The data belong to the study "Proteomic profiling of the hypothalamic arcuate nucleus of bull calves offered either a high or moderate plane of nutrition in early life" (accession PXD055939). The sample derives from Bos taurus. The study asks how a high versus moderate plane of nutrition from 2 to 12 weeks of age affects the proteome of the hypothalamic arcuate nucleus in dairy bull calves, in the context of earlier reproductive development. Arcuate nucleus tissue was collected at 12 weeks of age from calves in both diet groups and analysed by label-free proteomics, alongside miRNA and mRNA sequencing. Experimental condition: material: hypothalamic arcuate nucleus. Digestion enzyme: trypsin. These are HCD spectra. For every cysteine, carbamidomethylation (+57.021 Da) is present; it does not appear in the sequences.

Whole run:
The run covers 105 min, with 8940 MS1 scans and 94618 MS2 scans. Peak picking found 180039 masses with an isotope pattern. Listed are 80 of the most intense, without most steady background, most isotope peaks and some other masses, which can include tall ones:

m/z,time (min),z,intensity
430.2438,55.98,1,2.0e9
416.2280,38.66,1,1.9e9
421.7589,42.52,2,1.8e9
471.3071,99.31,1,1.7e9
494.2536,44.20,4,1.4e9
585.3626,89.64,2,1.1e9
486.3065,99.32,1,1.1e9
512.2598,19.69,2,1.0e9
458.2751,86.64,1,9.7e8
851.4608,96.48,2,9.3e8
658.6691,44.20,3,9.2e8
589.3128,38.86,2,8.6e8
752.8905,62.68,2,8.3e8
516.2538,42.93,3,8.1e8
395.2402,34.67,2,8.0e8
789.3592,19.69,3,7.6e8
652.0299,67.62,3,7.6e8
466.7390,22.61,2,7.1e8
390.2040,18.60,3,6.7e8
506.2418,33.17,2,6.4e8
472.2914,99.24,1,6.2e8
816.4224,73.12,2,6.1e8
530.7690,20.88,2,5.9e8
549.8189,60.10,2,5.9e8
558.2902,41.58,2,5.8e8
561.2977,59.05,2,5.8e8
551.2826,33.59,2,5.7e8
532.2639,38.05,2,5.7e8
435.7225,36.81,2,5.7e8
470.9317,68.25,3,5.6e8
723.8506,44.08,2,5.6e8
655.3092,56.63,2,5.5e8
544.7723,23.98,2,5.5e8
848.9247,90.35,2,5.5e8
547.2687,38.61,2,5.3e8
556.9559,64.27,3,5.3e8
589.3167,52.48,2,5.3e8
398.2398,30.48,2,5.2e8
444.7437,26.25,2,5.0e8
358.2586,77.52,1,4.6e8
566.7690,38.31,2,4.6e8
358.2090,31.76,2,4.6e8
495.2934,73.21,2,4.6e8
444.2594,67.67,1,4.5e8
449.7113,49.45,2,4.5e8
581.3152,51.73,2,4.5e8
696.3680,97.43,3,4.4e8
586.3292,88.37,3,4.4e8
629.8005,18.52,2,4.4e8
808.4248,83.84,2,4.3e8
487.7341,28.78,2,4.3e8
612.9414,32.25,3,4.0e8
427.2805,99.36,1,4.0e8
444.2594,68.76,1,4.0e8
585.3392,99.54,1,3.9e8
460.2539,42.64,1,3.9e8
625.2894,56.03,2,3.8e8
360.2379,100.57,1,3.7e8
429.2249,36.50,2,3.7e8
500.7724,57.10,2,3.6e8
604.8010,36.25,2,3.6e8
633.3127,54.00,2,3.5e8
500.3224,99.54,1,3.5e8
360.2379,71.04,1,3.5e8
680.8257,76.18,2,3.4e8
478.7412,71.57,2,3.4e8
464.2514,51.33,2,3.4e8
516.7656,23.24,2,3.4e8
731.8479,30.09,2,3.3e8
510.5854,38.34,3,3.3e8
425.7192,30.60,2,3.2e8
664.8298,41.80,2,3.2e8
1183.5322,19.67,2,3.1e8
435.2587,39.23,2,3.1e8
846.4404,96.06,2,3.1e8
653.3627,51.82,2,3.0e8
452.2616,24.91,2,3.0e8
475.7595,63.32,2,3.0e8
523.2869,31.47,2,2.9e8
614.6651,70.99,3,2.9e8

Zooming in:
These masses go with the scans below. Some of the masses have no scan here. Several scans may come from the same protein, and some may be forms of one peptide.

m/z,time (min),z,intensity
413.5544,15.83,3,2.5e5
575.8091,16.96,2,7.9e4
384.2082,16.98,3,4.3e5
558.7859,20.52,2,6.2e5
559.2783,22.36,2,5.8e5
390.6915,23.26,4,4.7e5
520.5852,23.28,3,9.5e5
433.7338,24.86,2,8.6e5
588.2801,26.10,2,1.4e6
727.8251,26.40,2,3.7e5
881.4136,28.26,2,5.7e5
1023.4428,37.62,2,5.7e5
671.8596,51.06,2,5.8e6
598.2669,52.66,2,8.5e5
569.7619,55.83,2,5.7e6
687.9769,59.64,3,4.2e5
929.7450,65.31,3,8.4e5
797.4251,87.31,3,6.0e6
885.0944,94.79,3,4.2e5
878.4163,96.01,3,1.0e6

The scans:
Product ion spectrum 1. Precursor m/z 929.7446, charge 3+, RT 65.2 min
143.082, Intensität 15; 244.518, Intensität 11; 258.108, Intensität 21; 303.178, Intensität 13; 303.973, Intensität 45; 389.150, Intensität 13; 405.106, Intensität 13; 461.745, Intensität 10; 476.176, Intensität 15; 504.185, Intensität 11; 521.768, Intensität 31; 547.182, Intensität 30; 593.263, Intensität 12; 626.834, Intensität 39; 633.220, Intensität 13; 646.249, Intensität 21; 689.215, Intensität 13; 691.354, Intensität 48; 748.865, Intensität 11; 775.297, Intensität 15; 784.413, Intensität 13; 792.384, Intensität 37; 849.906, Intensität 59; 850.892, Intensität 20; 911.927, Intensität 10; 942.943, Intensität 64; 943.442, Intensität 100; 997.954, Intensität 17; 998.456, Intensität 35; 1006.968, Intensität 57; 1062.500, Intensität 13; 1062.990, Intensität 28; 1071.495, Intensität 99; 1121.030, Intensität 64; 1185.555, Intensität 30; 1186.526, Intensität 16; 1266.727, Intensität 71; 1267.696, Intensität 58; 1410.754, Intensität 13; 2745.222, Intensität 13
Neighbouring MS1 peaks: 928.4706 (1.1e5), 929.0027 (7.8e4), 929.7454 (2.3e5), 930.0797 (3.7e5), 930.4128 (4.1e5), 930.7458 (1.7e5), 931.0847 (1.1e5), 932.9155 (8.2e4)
Peak identities:
mz,ion
303.18,y2
521.77,y8++
626.83,y10++
691.35,y11++
748.87,y12++
792.38,y13++
849.91,y14++
942.94,y15++
1006.97,y16++
1071.50,y17++
1121.03,y18++
1185.56,y19++
143.08,b2
258.11,b3
547.18,b5
646.25,b6
775.30,b7
997.95,y16-H2O++
998.46,y16-NH3++
1062.50,y17-H2O++
1062.99,y17-NH3++
389.15,internal CEV
405.11,internal DCE
943.44,y15++ 13C
Leading candidate: AADCEVEQWDSDEPIPREDLEQR [99%]
Source protein: Glyoxylate reductase/hydroxypyruvate reductase (GRHPR, F1MB84)

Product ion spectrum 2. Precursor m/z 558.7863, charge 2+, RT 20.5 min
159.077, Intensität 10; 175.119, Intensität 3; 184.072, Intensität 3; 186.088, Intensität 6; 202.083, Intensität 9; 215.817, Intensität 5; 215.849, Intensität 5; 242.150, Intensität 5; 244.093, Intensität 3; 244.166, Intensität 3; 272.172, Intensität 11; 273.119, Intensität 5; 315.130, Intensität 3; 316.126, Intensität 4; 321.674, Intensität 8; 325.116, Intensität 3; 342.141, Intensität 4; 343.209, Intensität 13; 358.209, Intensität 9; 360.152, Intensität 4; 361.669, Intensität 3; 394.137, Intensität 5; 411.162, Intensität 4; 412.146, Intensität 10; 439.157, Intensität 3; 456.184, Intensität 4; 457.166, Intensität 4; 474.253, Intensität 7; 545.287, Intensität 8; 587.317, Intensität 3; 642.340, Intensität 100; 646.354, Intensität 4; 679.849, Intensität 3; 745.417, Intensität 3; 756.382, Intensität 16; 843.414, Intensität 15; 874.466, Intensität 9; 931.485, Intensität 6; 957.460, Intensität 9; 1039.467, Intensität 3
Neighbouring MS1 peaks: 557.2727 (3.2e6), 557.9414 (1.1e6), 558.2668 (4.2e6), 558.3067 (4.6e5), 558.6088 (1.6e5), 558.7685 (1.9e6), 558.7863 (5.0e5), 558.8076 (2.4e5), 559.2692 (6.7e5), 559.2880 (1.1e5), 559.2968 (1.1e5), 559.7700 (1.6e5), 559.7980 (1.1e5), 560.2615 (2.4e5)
Peak identities:
mz,ion
646.35,y7
745.42,y8
874.47,y9
931.49,y10
186.09,b2
Leading candidate: GQGEVSAVANGK [90%]
Source protein: C-Jun-amino-terminal kinase-interacting protein 3 (MAPK8IP3, M5FKI5)
Looks chimeric with: SANSNPAMAPR, charge 2, m/z 558.27; its peaks: b2 159.08, y1 175.12, y2 272.17, b3 273.12, y3 343.21, b4 360.15, y4 474.25, y5 545.29, y6 642.34, y7 756.38, y8 843.41, y9 957.46

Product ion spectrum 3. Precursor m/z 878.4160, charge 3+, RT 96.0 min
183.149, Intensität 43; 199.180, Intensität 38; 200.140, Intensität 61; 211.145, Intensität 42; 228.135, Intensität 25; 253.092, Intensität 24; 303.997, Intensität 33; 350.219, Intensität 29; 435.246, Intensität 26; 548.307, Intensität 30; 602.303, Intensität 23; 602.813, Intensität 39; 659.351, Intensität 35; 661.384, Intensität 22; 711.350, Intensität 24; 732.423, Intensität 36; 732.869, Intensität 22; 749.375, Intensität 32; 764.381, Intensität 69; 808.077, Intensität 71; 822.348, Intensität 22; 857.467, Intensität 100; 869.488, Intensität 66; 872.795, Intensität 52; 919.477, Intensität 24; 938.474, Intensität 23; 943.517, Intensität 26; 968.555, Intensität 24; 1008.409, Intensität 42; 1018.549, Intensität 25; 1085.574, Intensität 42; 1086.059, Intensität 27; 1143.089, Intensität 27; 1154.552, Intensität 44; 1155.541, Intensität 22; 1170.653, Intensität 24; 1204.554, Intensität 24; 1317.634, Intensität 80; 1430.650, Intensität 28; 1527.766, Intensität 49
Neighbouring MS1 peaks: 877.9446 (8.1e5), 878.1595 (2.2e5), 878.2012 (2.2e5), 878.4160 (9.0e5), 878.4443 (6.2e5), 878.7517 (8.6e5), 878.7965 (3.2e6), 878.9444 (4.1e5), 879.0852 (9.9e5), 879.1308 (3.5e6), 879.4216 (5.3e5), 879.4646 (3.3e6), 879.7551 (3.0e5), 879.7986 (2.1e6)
Peak identities:
mz,ion
822.35,y7
1008.41,y9
199.18,a2
Leading candidate: LLPFHLQLFQNNCGESDQDTEK [60%]
Source protein: ENDOD1 protein (ENDOD1, A7YY77), if the peptide is right

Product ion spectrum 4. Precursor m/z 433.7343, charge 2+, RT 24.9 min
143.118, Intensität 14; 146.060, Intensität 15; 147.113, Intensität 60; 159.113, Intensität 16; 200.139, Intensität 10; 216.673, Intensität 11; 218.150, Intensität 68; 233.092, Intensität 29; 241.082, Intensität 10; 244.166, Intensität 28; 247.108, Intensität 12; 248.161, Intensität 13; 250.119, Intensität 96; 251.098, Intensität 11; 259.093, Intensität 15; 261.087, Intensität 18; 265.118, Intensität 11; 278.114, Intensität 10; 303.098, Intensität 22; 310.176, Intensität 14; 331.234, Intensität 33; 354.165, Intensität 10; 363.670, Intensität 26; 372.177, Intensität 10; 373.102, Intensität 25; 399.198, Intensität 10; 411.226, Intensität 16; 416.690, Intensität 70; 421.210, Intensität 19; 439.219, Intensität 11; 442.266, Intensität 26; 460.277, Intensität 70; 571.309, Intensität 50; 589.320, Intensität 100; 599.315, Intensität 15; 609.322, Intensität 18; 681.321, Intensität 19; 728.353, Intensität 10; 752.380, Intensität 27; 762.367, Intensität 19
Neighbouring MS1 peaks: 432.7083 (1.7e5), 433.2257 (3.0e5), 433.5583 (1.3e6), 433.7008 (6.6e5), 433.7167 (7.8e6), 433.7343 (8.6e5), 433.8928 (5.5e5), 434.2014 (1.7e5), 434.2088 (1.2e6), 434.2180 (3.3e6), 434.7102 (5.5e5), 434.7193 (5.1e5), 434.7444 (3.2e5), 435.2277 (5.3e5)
Peak identities:
mz,ion
147.11,y1
244.17,y2
411.23,b4
439.22,y4-NH3
Leading candidate: APLEPDPK [70%]
Source protein: Vasorin (VASN, A0AAF6DM61), if the peptide is right
Looks chimeric with: NYEEIAK, charge 2, m/z 433.72; its peaks: y2 218.15, b2 278.11, y3 331.23, y4 460.28, y5 589.32, y6 752.38

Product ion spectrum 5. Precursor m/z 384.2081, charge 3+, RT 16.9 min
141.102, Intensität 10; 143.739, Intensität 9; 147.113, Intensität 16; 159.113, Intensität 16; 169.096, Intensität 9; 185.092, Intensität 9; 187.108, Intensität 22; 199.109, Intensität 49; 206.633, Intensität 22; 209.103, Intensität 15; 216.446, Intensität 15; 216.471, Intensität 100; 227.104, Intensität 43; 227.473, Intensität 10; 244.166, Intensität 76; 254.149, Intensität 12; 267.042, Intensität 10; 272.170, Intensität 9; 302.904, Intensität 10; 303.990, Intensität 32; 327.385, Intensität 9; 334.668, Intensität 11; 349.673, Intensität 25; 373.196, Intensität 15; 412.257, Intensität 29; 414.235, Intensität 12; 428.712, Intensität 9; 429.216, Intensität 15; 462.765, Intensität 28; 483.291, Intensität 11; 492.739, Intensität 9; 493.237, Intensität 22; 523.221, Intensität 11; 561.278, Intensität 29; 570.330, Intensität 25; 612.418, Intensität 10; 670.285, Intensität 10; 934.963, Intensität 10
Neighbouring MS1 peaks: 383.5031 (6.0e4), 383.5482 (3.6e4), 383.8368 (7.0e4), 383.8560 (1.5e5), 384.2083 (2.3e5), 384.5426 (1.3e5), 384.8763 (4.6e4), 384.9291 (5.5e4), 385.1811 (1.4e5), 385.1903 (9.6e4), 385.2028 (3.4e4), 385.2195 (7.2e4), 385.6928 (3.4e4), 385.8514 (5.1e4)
Peak identities:
mz,ion
147.11,y1
244.17,y2
412.26,y4
206.63,y4++
483.29,y5
570.33,y6
414.24,y8++
462.77,y9++
227.10,b2
334.67,b6++
199.11,a2
141.10,internal AP-CO
169.10,internal AP
185.09,internal PS
Leading candidate: PEPSK(ac)SAPAPK [95%]
Source protein: Histone H2B type 1-N (H2BC15, Q32L48)

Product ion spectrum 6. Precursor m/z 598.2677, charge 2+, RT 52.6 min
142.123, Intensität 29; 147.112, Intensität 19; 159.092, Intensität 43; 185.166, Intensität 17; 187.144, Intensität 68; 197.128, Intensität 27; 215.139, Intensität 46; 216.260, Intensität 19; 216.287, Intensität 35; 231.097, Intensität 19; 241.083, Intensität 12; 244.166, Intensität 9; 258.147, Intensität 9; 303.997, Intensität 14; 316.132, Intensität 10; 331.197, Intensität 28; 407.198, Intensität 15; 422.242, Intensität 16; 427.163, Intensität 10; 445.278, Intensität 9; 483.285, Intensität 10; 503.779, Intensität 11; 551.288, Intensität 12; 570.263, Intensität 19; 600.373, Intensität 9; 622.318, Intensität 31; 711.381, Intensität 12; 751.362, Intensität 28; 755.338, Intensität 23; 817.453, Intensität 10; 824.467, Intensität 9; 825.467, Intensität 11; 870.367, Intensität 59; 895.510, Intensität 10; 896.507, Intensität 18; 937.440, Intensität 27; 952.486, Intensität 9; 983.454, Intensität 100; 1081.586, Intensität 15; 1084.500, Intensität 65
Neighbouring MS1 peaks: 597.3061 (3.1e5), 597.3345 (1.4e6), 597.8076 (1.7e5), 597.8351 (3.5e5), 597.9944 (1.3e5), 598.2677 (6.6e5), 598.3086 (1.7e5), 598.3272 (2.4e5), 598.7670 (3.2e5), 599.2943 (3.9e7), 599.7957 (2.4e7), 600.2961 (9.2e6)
Peak identities:
mz,ion
147.11,y1
422.24,y3
551.29,y4
622.32,y5
751.36,y6
937.44,y7
258.15,y2-NH3
241.08,b2-H2O
427.16,b3-H2O
231.10,a2
159.09,W immonium
Leading candidate: EEWEAEFQK [99%]
Source protein: Heme A synthase COX15 (COX15, Q08DG6)

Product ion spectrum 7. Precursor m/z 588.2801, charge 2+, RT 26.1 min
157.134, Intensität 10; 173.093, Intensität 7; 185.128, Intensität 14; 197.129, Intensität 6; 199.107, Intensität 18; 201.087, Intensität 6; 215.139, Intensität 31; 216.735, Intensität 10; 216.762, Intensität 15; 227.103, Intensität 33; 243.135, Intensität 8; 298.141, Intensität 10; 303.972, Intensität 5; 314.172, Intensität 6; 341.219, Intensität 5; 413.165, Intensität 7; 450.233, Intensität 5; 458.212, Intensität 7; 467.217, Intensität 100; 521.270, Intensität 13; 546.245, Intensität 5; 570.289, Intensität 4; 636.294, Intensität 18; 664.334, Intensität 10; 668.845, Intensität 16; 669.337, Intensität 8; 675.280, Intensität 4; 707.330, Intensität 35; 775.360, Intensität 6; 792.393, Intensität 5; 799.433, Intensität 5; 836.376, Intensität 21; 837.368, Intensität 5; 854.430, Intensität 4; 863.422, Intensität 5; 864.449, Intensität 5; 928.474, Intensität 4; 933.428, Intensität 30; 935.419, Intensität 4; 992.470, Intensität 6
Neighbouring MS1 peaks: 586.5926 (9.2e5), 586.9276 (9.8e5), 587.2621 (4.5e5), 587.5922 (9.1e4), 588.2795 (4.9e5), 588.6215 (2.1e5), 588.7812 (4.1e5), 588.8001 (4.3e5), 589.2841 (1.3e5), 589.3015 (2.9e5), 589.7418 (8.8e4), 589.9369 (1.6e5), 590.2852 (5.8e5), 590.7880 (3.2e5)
Peak identities:
mz,ion
450.23,y4
521.27,y5
636.29,y6
707.33,y7
836.38,y8
933.43,y9
467.22,y9++
243.14,b2
458.21,y9-H2O++
215.14,a2
173.09,internal AT
199.11,internal PE-CO
201.09,internal EA
227.10,internal PE
298.14,internal PEA
413.17,internal PEAD
Leading candidate: ELPEADATSSR [99%]
Source protein: C-Jun-amino-terminal kinase-interacting protein 3 (MAPK8IP3, M5FKI5)
Looks chimeric with: LAEAQGEIAM(ox)K, charge 2, m/z 588.80; its peaks: b2 185.13, b3 314.17, b6 570.29, y6 664.33, y7 792.39, y9 992.47

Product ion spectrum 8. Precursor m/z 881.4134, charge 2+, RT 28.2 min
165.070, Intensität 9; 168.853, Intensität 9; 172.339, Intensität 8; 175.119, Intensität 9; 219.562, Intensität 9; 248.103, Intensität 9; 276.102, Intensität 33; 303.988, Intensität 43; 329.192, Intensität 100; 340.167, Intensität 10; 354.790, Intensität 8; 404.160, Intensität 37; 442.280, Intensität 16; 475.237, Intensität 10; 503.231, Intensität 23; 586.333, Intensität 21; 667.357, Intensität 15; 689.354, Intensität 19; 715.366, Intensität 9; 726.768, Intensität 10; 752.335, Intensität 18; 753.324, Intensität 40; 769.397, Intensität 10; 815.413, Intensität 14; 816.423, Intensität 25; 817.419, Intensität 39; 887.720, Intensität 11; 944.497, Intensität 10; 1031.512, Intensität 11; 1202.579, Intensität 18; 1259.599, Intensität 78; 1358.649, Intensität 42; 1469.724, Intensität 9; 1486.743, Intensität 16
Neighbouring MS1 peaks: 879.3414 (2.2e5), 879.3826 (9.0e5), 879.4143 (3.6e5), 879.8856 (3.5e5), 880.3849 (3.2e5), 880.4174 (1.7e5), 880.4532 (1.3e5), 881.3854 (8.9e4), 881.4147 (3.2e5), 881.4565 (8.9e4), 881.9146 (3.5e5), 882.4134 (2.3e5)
Peak identities:
mz,ion
175.12,y1
329.19,y3
442.28,y4
586.33,y6
715.37,y7
816.42,y8
1031.51,y10
1202.58,y12
1259.60,y13
1486.74,y15
276.10,b2
404.16,b3
503.23,b4
248.10,a2
475.24,a4
Leading candidate: M(ox)QQVGGNSQTEGSLPGR [99%]
Source protein: C-Jun-amino-terminal kinase-interacting protein 3 (MAPK8IP3, M5FKI5)

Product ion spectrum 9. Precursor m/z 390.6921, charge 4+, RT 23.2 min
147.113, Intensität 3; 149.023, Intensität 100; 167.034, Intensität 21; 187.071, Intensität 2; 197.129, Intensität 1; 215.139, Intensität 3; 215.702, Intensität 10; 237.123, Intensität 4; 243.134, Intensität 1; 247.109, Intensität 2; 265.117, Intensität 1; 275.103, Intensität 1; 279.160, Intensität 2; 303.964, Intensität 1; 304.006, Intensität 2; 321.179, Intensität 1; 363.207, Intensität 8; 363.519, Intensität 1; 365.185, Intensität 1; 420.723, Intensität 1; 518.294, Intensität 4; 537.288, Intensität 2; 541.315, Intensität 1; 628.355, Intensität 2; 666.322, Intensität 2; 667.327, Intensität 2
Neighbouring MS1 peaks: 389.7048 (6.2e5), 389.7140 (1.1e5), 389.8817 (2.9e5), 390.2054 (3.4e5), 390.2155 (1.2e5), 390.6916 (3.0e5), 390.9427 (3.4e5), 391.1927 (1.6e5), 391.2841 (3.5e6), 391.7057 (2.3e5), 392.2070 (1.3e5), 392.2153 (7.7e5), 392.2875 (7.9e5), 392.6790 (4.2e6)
Peak identities:
mz,ion
147.11,y1
541.32,y4
628.36,y5
363.21,y6++
420.72,y7++
275.10,b2-H2O
265.12,a2
Leading candidate: EYGEQIDPSTHRK [90%]
Source protein: Canopy 2 homolog (Zebrafish) (CNPY2, Q1LZ72)

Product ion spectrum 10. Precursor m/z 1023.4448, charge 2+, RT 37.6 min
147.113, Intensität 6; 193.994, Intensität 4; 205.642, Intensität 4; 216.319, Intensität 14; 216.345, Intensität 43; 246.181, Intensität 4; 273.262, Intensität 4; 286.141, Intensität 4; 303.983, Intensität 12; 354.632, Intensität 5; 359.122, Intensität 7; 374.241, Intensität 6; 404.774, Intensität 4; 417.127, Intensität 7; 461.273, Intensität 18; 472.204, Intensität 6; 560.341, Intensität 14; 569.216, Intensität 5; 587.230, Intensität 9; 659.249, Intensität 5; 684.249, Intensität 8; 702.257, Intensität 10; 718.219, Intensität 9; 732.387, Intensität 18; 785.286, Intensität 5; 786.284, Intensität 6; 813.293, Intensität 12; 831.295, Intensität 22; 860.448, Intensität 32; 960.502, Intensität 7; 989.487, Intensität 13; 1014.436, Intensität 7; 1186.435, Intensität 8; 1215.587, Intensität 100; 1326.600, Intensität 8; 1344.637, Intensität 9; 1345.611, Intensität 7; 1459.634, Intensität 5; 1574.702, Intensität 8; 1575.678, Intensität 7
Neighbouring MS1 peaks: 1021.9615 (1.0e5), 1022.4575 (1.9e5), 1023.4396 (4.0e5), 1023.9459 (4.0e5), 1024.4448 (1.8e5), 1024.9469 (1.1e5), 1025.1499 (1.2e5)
Peak identities:
mz,ion
147.11,y1
246.18,y2
374.24,y3
461.27,y4
560.34,y5
732.39,y7
860.45,y9
989.49,y10
1215.59,y12
1344.64,y13
1574.70,y15
286.14,b3
472.20,b5
587.23,b6
702.26,b7
831.30,b8
1186.44,b11
1326.60,y13-H2O
569.22,b6-H2O
684.25,b7-H2O
813.29,b8-H2O
1014.44,parent-H2O++
359.12,internal GDGE
417.13,internal DGED
Leading candidate: IGDGEDDEPEEGAGDVSQVK [99%]
Source protein: C-Jun-amino-terminal kinase-interacting protein 3 (MAPK8IP3, M5FKI5)

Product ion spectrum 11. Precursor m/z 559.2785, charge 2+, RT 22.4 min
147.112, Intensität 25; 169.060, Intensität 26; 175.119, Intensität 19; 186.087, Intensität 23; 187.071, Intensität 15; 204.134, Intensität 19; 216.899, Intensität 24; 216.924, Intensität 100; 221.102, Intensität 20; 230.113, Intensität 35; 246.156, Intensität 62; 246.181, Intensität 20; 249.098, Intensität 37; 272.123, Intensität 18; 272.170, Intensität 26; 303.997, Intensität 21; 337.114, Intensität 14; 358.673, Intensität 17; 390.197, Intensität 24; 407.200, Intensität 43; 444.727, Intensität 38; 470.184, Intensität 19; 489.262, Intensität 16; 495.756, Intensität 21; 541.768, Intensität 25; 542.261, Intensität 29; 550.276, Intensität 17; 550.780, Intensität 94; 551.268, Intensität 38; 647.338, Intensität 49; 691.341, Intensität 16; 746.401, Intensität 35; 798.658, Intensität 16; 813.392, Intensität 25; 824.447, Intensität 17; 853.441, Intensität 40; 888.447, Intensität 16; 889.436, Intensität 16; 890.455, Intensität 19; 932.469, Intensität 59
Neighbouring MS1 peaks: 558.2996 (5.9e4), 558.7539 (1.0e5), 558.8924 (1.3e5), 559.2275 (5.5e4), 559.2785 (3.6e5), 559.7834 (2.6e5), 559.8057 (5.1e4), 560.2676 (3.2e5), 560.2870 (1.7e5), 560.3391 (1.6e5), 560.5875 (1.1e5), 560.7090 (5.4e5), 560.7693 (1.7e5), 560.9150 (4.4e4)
Relative to scan 2, this peptide measures about 0.98 Da heavier. The peaks in common include that scan's b2. Shifted by that mass: scan 2's y7 to 647.34, y8 to 746.40, y10 to 932.47.
Peak identities:
mz,ion
147.11,y1
204.13,y2
390.20,y4
489.26,y5
647.34,y7
746.40,y8
932.47,y10
186.09,b2
169.06,b2-NH3
550.28,parent-H2O++
Leading candidate: GQGEVSAVAN(deam)GK [95%]
Source protein: C-Jun-amino-terminal kinase-interacting protein 3 (MAPK8IP3, M5FKI5)

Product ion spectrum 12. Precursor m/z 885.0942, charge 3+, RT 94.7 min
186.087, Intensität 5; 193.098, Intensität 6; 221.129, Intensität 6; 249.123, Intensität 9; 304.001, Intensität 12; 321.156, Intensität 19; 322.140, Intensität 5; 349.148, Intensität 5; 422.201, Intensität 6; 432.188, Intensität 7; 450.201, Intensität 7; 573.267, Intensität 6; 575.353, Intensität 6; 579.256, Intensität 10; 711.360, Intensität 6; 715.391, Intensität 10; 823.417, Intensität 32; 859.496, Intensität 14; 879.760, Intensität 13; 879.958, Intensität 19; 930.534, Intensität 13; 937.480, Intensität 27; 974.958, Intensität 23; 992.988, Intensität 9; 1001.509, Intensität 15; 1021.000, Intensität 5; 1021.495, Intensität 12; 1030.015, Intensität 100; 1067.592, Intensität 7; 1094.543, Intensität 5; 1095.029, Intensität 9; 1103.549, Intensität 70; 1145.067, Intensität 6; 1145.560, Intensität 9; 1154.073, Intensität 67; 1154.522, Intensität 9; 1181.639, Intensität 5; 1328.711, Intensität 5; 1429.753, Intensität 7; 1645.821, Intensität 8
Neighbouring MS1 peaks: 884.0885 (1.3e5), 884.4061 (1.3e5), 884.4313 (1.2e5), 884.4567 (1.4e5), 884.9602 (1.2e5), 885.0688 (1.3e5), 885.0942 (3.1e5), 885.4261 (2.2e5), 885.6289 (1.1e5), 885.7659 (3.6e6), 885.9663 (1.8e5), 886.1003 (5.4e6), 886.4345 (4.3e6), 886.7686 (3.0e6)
Peak identities: none
Leading candidate: no reliable match
A peptide near this m/z would explain some peaks: GAGYTFGQDISETFNHANGLTLVSR, charge 3, m/z 885.77; its peaks: b3 186.09, b4 349.15, b5 450.20, y5 575.35, y8 859.50, y9 930.53, y10 1067.59, y11 1181.64, y12 1328.71, y13 1429.75, y15 1645.82

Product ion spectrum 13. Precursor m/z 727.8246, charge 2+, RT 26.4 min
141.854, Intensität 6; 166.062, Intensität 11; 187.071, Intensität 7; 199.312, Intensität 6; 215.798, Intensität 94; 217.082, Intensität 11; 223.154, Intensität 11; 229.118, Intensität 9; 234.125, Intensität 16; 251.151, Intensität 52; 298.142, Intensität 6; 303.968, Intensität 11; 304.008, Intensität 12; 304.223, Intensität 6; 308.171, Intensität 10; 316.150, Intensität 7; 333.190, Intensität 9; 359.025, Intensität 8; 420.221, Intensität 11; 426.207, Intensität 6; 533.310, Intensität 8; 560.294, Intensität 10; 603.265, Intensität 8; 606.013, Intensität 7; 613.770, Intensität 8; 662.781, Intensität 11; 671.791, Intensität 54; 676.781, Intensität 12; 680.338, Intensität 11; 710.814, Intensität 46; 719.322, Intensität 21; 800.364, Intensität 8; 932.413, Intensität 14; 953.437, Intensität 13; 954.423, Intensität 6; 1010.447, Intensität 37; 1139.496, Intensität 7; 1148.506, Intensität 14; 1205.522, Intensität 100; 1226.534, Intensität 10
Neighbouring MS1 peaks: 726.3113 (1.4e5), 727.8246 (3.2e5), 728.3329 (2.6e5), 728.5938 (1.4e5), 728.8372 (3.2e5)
Peak identities:
mz,ion
333.19,y3
420.22,y4
533.31,y5
680.34,y6
953.44,y9
1010.45,y10
1139.50,y11
1226.53,y12
613.77,y12++
229.12,b2
316.15,b3
662.78,y13-NH3++
298.14,b3-H2O
719.32,parent-NH3++
Leading candidate: LDSEGGSEM(ox)LSSAR [99%]
Source protein: ENDOD1 protein (ENDOD1, A7YY77)

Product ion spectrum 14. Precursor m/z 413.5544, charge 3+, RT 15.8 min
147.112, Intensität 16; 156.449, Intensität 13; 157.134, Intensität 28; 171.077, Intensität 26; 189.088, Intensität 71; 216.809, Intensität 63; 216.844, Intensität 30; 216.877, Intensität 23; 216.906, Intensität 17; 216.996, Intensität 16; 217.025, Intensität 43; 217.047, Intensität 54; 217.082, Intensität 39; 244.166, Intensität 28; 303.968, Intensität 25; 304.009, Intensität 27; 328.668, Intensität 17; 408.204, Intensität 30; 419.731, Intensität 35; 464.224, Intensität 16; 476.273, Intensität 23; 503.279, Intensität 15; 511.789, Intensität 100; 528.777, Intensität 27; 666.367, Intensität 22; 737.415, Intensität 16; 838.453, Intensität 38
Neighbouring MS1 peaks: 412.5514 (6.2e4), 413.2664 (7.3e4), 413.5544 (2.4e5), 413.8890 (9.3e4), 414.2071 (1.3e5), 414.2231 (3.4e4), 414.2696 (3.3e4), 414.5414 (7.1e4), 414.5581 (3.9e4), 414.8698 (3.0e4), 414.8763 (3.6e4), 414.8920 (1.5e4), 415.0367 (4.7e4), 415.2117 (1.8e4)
Peak identities:
mz,ion
147.11,y1
244.17,y2
666.37,y5
838.45,y7
419.73,y7++
476.27,y8++
511.79,y9++
217.08,b2
503.28,y9-NH3++
189.09,a2
Leading candidate: SEAITAHREPK [99%]
Source protein: C-Jun-amino-terminal kinase-interacting protein 3 (MAPK8IP3, M5FKI5)

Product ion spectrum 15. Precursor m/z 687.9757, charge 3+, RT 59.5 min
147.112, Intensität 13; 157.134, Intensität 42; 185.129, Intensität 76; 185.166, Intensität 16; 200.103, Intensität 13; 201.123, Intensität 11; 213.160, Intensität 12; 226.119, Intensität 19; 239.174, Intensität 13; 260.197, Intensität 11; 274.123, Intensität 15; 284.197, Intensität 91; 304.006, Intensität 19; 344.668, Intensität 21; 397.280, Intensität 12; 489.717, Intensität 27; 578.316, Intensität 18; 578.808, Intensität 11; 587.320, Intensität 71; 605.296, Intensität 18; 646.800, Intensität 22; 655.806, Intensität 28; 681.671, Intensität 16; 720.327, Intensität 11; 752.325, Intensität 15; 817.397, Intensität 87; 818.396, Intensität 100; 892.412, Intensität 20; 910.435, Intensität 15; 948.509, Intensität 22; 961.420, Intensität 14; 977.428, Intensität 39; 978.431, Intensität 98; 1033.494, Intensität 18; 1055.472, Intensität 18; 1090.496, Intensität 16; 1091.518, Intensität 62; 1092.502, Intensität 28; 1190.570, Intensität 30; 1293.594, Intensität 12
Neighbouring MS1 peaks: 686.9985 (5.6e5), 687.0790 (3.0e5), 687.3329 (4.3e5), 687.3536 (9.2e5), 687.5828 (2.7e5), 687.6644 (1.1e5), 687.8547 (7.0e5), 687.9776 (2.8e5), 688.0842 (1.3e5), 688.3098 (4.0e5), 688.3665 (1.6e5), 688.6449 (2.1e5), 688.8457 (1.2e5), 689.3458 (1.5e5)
Peak identities:
mz,ion
147.11,y1
892.41,y7
1055.47,y8
655.81,y11++
605.30,b5
752.33,b6
646.80,y11-H2O++
720.33,y12-H2O++
Leading candidate: FKDDVM(ox)PGTYCEIDLDK [90%]
Source protein: Transmembrane 9 superfamily member (TM9SF3, E1BMF1)
Looks chimeric with: AIVICPTDEDLK, charge 2, m/z 687.35; its peaks: b2 185.13, y2 260.20, b3 284.20, b4 397.28, y7 817.40, y8 977.43

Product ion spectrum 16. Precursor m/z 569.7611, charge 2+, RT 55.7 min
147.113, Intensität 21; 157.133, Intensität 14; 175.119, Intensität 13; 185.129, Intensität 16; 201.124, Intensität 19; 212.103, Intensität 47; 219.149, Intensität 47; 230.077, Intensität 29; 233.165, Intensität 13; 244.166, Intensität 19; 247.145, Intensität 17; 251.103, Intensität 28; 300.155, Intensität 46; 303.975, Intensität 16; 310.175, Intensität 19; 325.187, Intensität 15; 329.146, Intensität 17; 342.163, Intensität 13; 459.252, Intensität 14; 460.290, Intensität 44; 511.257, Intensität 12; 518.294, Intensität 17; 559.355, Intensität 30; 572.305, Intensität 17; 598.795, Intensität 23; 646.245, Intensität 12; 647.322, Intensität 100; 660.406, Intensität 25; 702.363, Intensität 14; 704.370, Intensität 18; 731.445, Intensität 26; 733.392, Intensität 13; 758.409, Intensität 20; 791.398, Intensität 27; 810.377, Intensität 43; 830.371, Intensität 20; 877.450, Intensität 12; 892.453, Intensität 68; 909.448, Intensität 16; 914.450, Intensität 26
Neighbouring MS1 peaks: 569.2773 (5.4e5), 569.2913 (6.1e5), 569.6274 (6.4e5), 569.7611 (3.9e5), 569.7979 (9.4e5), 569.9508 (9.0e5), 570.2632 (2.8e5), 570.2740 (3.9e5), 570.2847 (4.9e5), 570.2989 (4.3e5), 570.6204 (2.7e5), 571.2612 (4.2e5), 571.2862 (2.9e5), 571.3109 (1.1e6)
Peak identities:
mz,ion
147.11,y1
810.38,y6
909.45,y7
230.08,b2
329.15,b3
Leading candidate: NDVSWNFEK [90%]
Source protein: Glutathione peroxidase 1 (GPX1, P00435)
Looks chimeric with: YSHEEIAM(ox)ATVTALR, charge 3, m/z 569.95; its peaks: y1 175.12, b2 251.10, y4 460.29, y5 559.36, b5 646.25, y6 660.41, y7 731.45, b7 830.37

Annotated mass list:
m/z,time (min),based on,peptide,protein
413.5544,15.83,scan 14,SEAITAHREPK,MAPK8IP3
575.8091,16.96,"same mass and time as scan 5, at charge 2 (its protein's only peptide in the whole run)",PEPSK(ac)SAPAPK,H2BC15 (rests on one peptide)
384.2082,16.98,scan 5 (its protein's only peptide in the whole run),PEPSK(ac)SAPAPK,H2BC15 (rests on one peptide)
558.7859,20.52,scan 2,GQGEVSAVANGK,MAPK8IP3
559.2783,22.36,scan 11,GQGEVSAVAN(deam)GK,MAPK8IP3
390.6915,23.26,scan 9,EYGEQIDPSTHRK,CNPY2
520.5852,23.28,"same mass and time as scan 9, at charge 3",EYGEQIDPSTHRK,CNPY2
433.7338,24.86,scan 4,APLEPDPK (uncertain),"VASN, if the peptide is right"
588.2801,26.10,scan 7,ELPEADATSSR,MAPK8IP3
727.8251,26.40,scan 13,LDSEGGSEM(ox)LSSAR,ENDOD1
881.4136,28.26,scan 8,M(ox)QQVGGNSQTEGSLPGR,MAPK8IP3
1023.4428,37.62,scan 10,IGDGEDDEPEEGAGDVSQVK,MAPK8IP3
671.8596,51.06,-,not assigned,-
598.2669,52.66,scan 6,EEWEAEFQK,COX15
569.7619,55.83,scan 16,NDVSWNFEK,GPX1
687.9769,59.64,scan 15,FKDDVM(ox)PGTYCEIDLDK,TM9SF3
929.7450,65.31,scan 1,AADCEVEQWDSDEPIPREDLEQR,GRHPR
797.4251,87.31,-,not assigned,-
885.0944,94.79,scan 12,not assigned,-
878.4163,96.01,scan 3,LLPFHLQLFQNNCGESDQDTEK (uncertain),"ENDOD1, if the peptide is right"

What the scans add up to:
- Scans 2, 7, 8, 10, 11 and 14: 5 peptides of C-Jun-amino-terminal kinase-interacting protein 3 (MAPK8IP3, M5FKI5). These scans cover residues 184-200, 490-500, 764-774, 876-887 and 1297-1316 of its 1337 residues.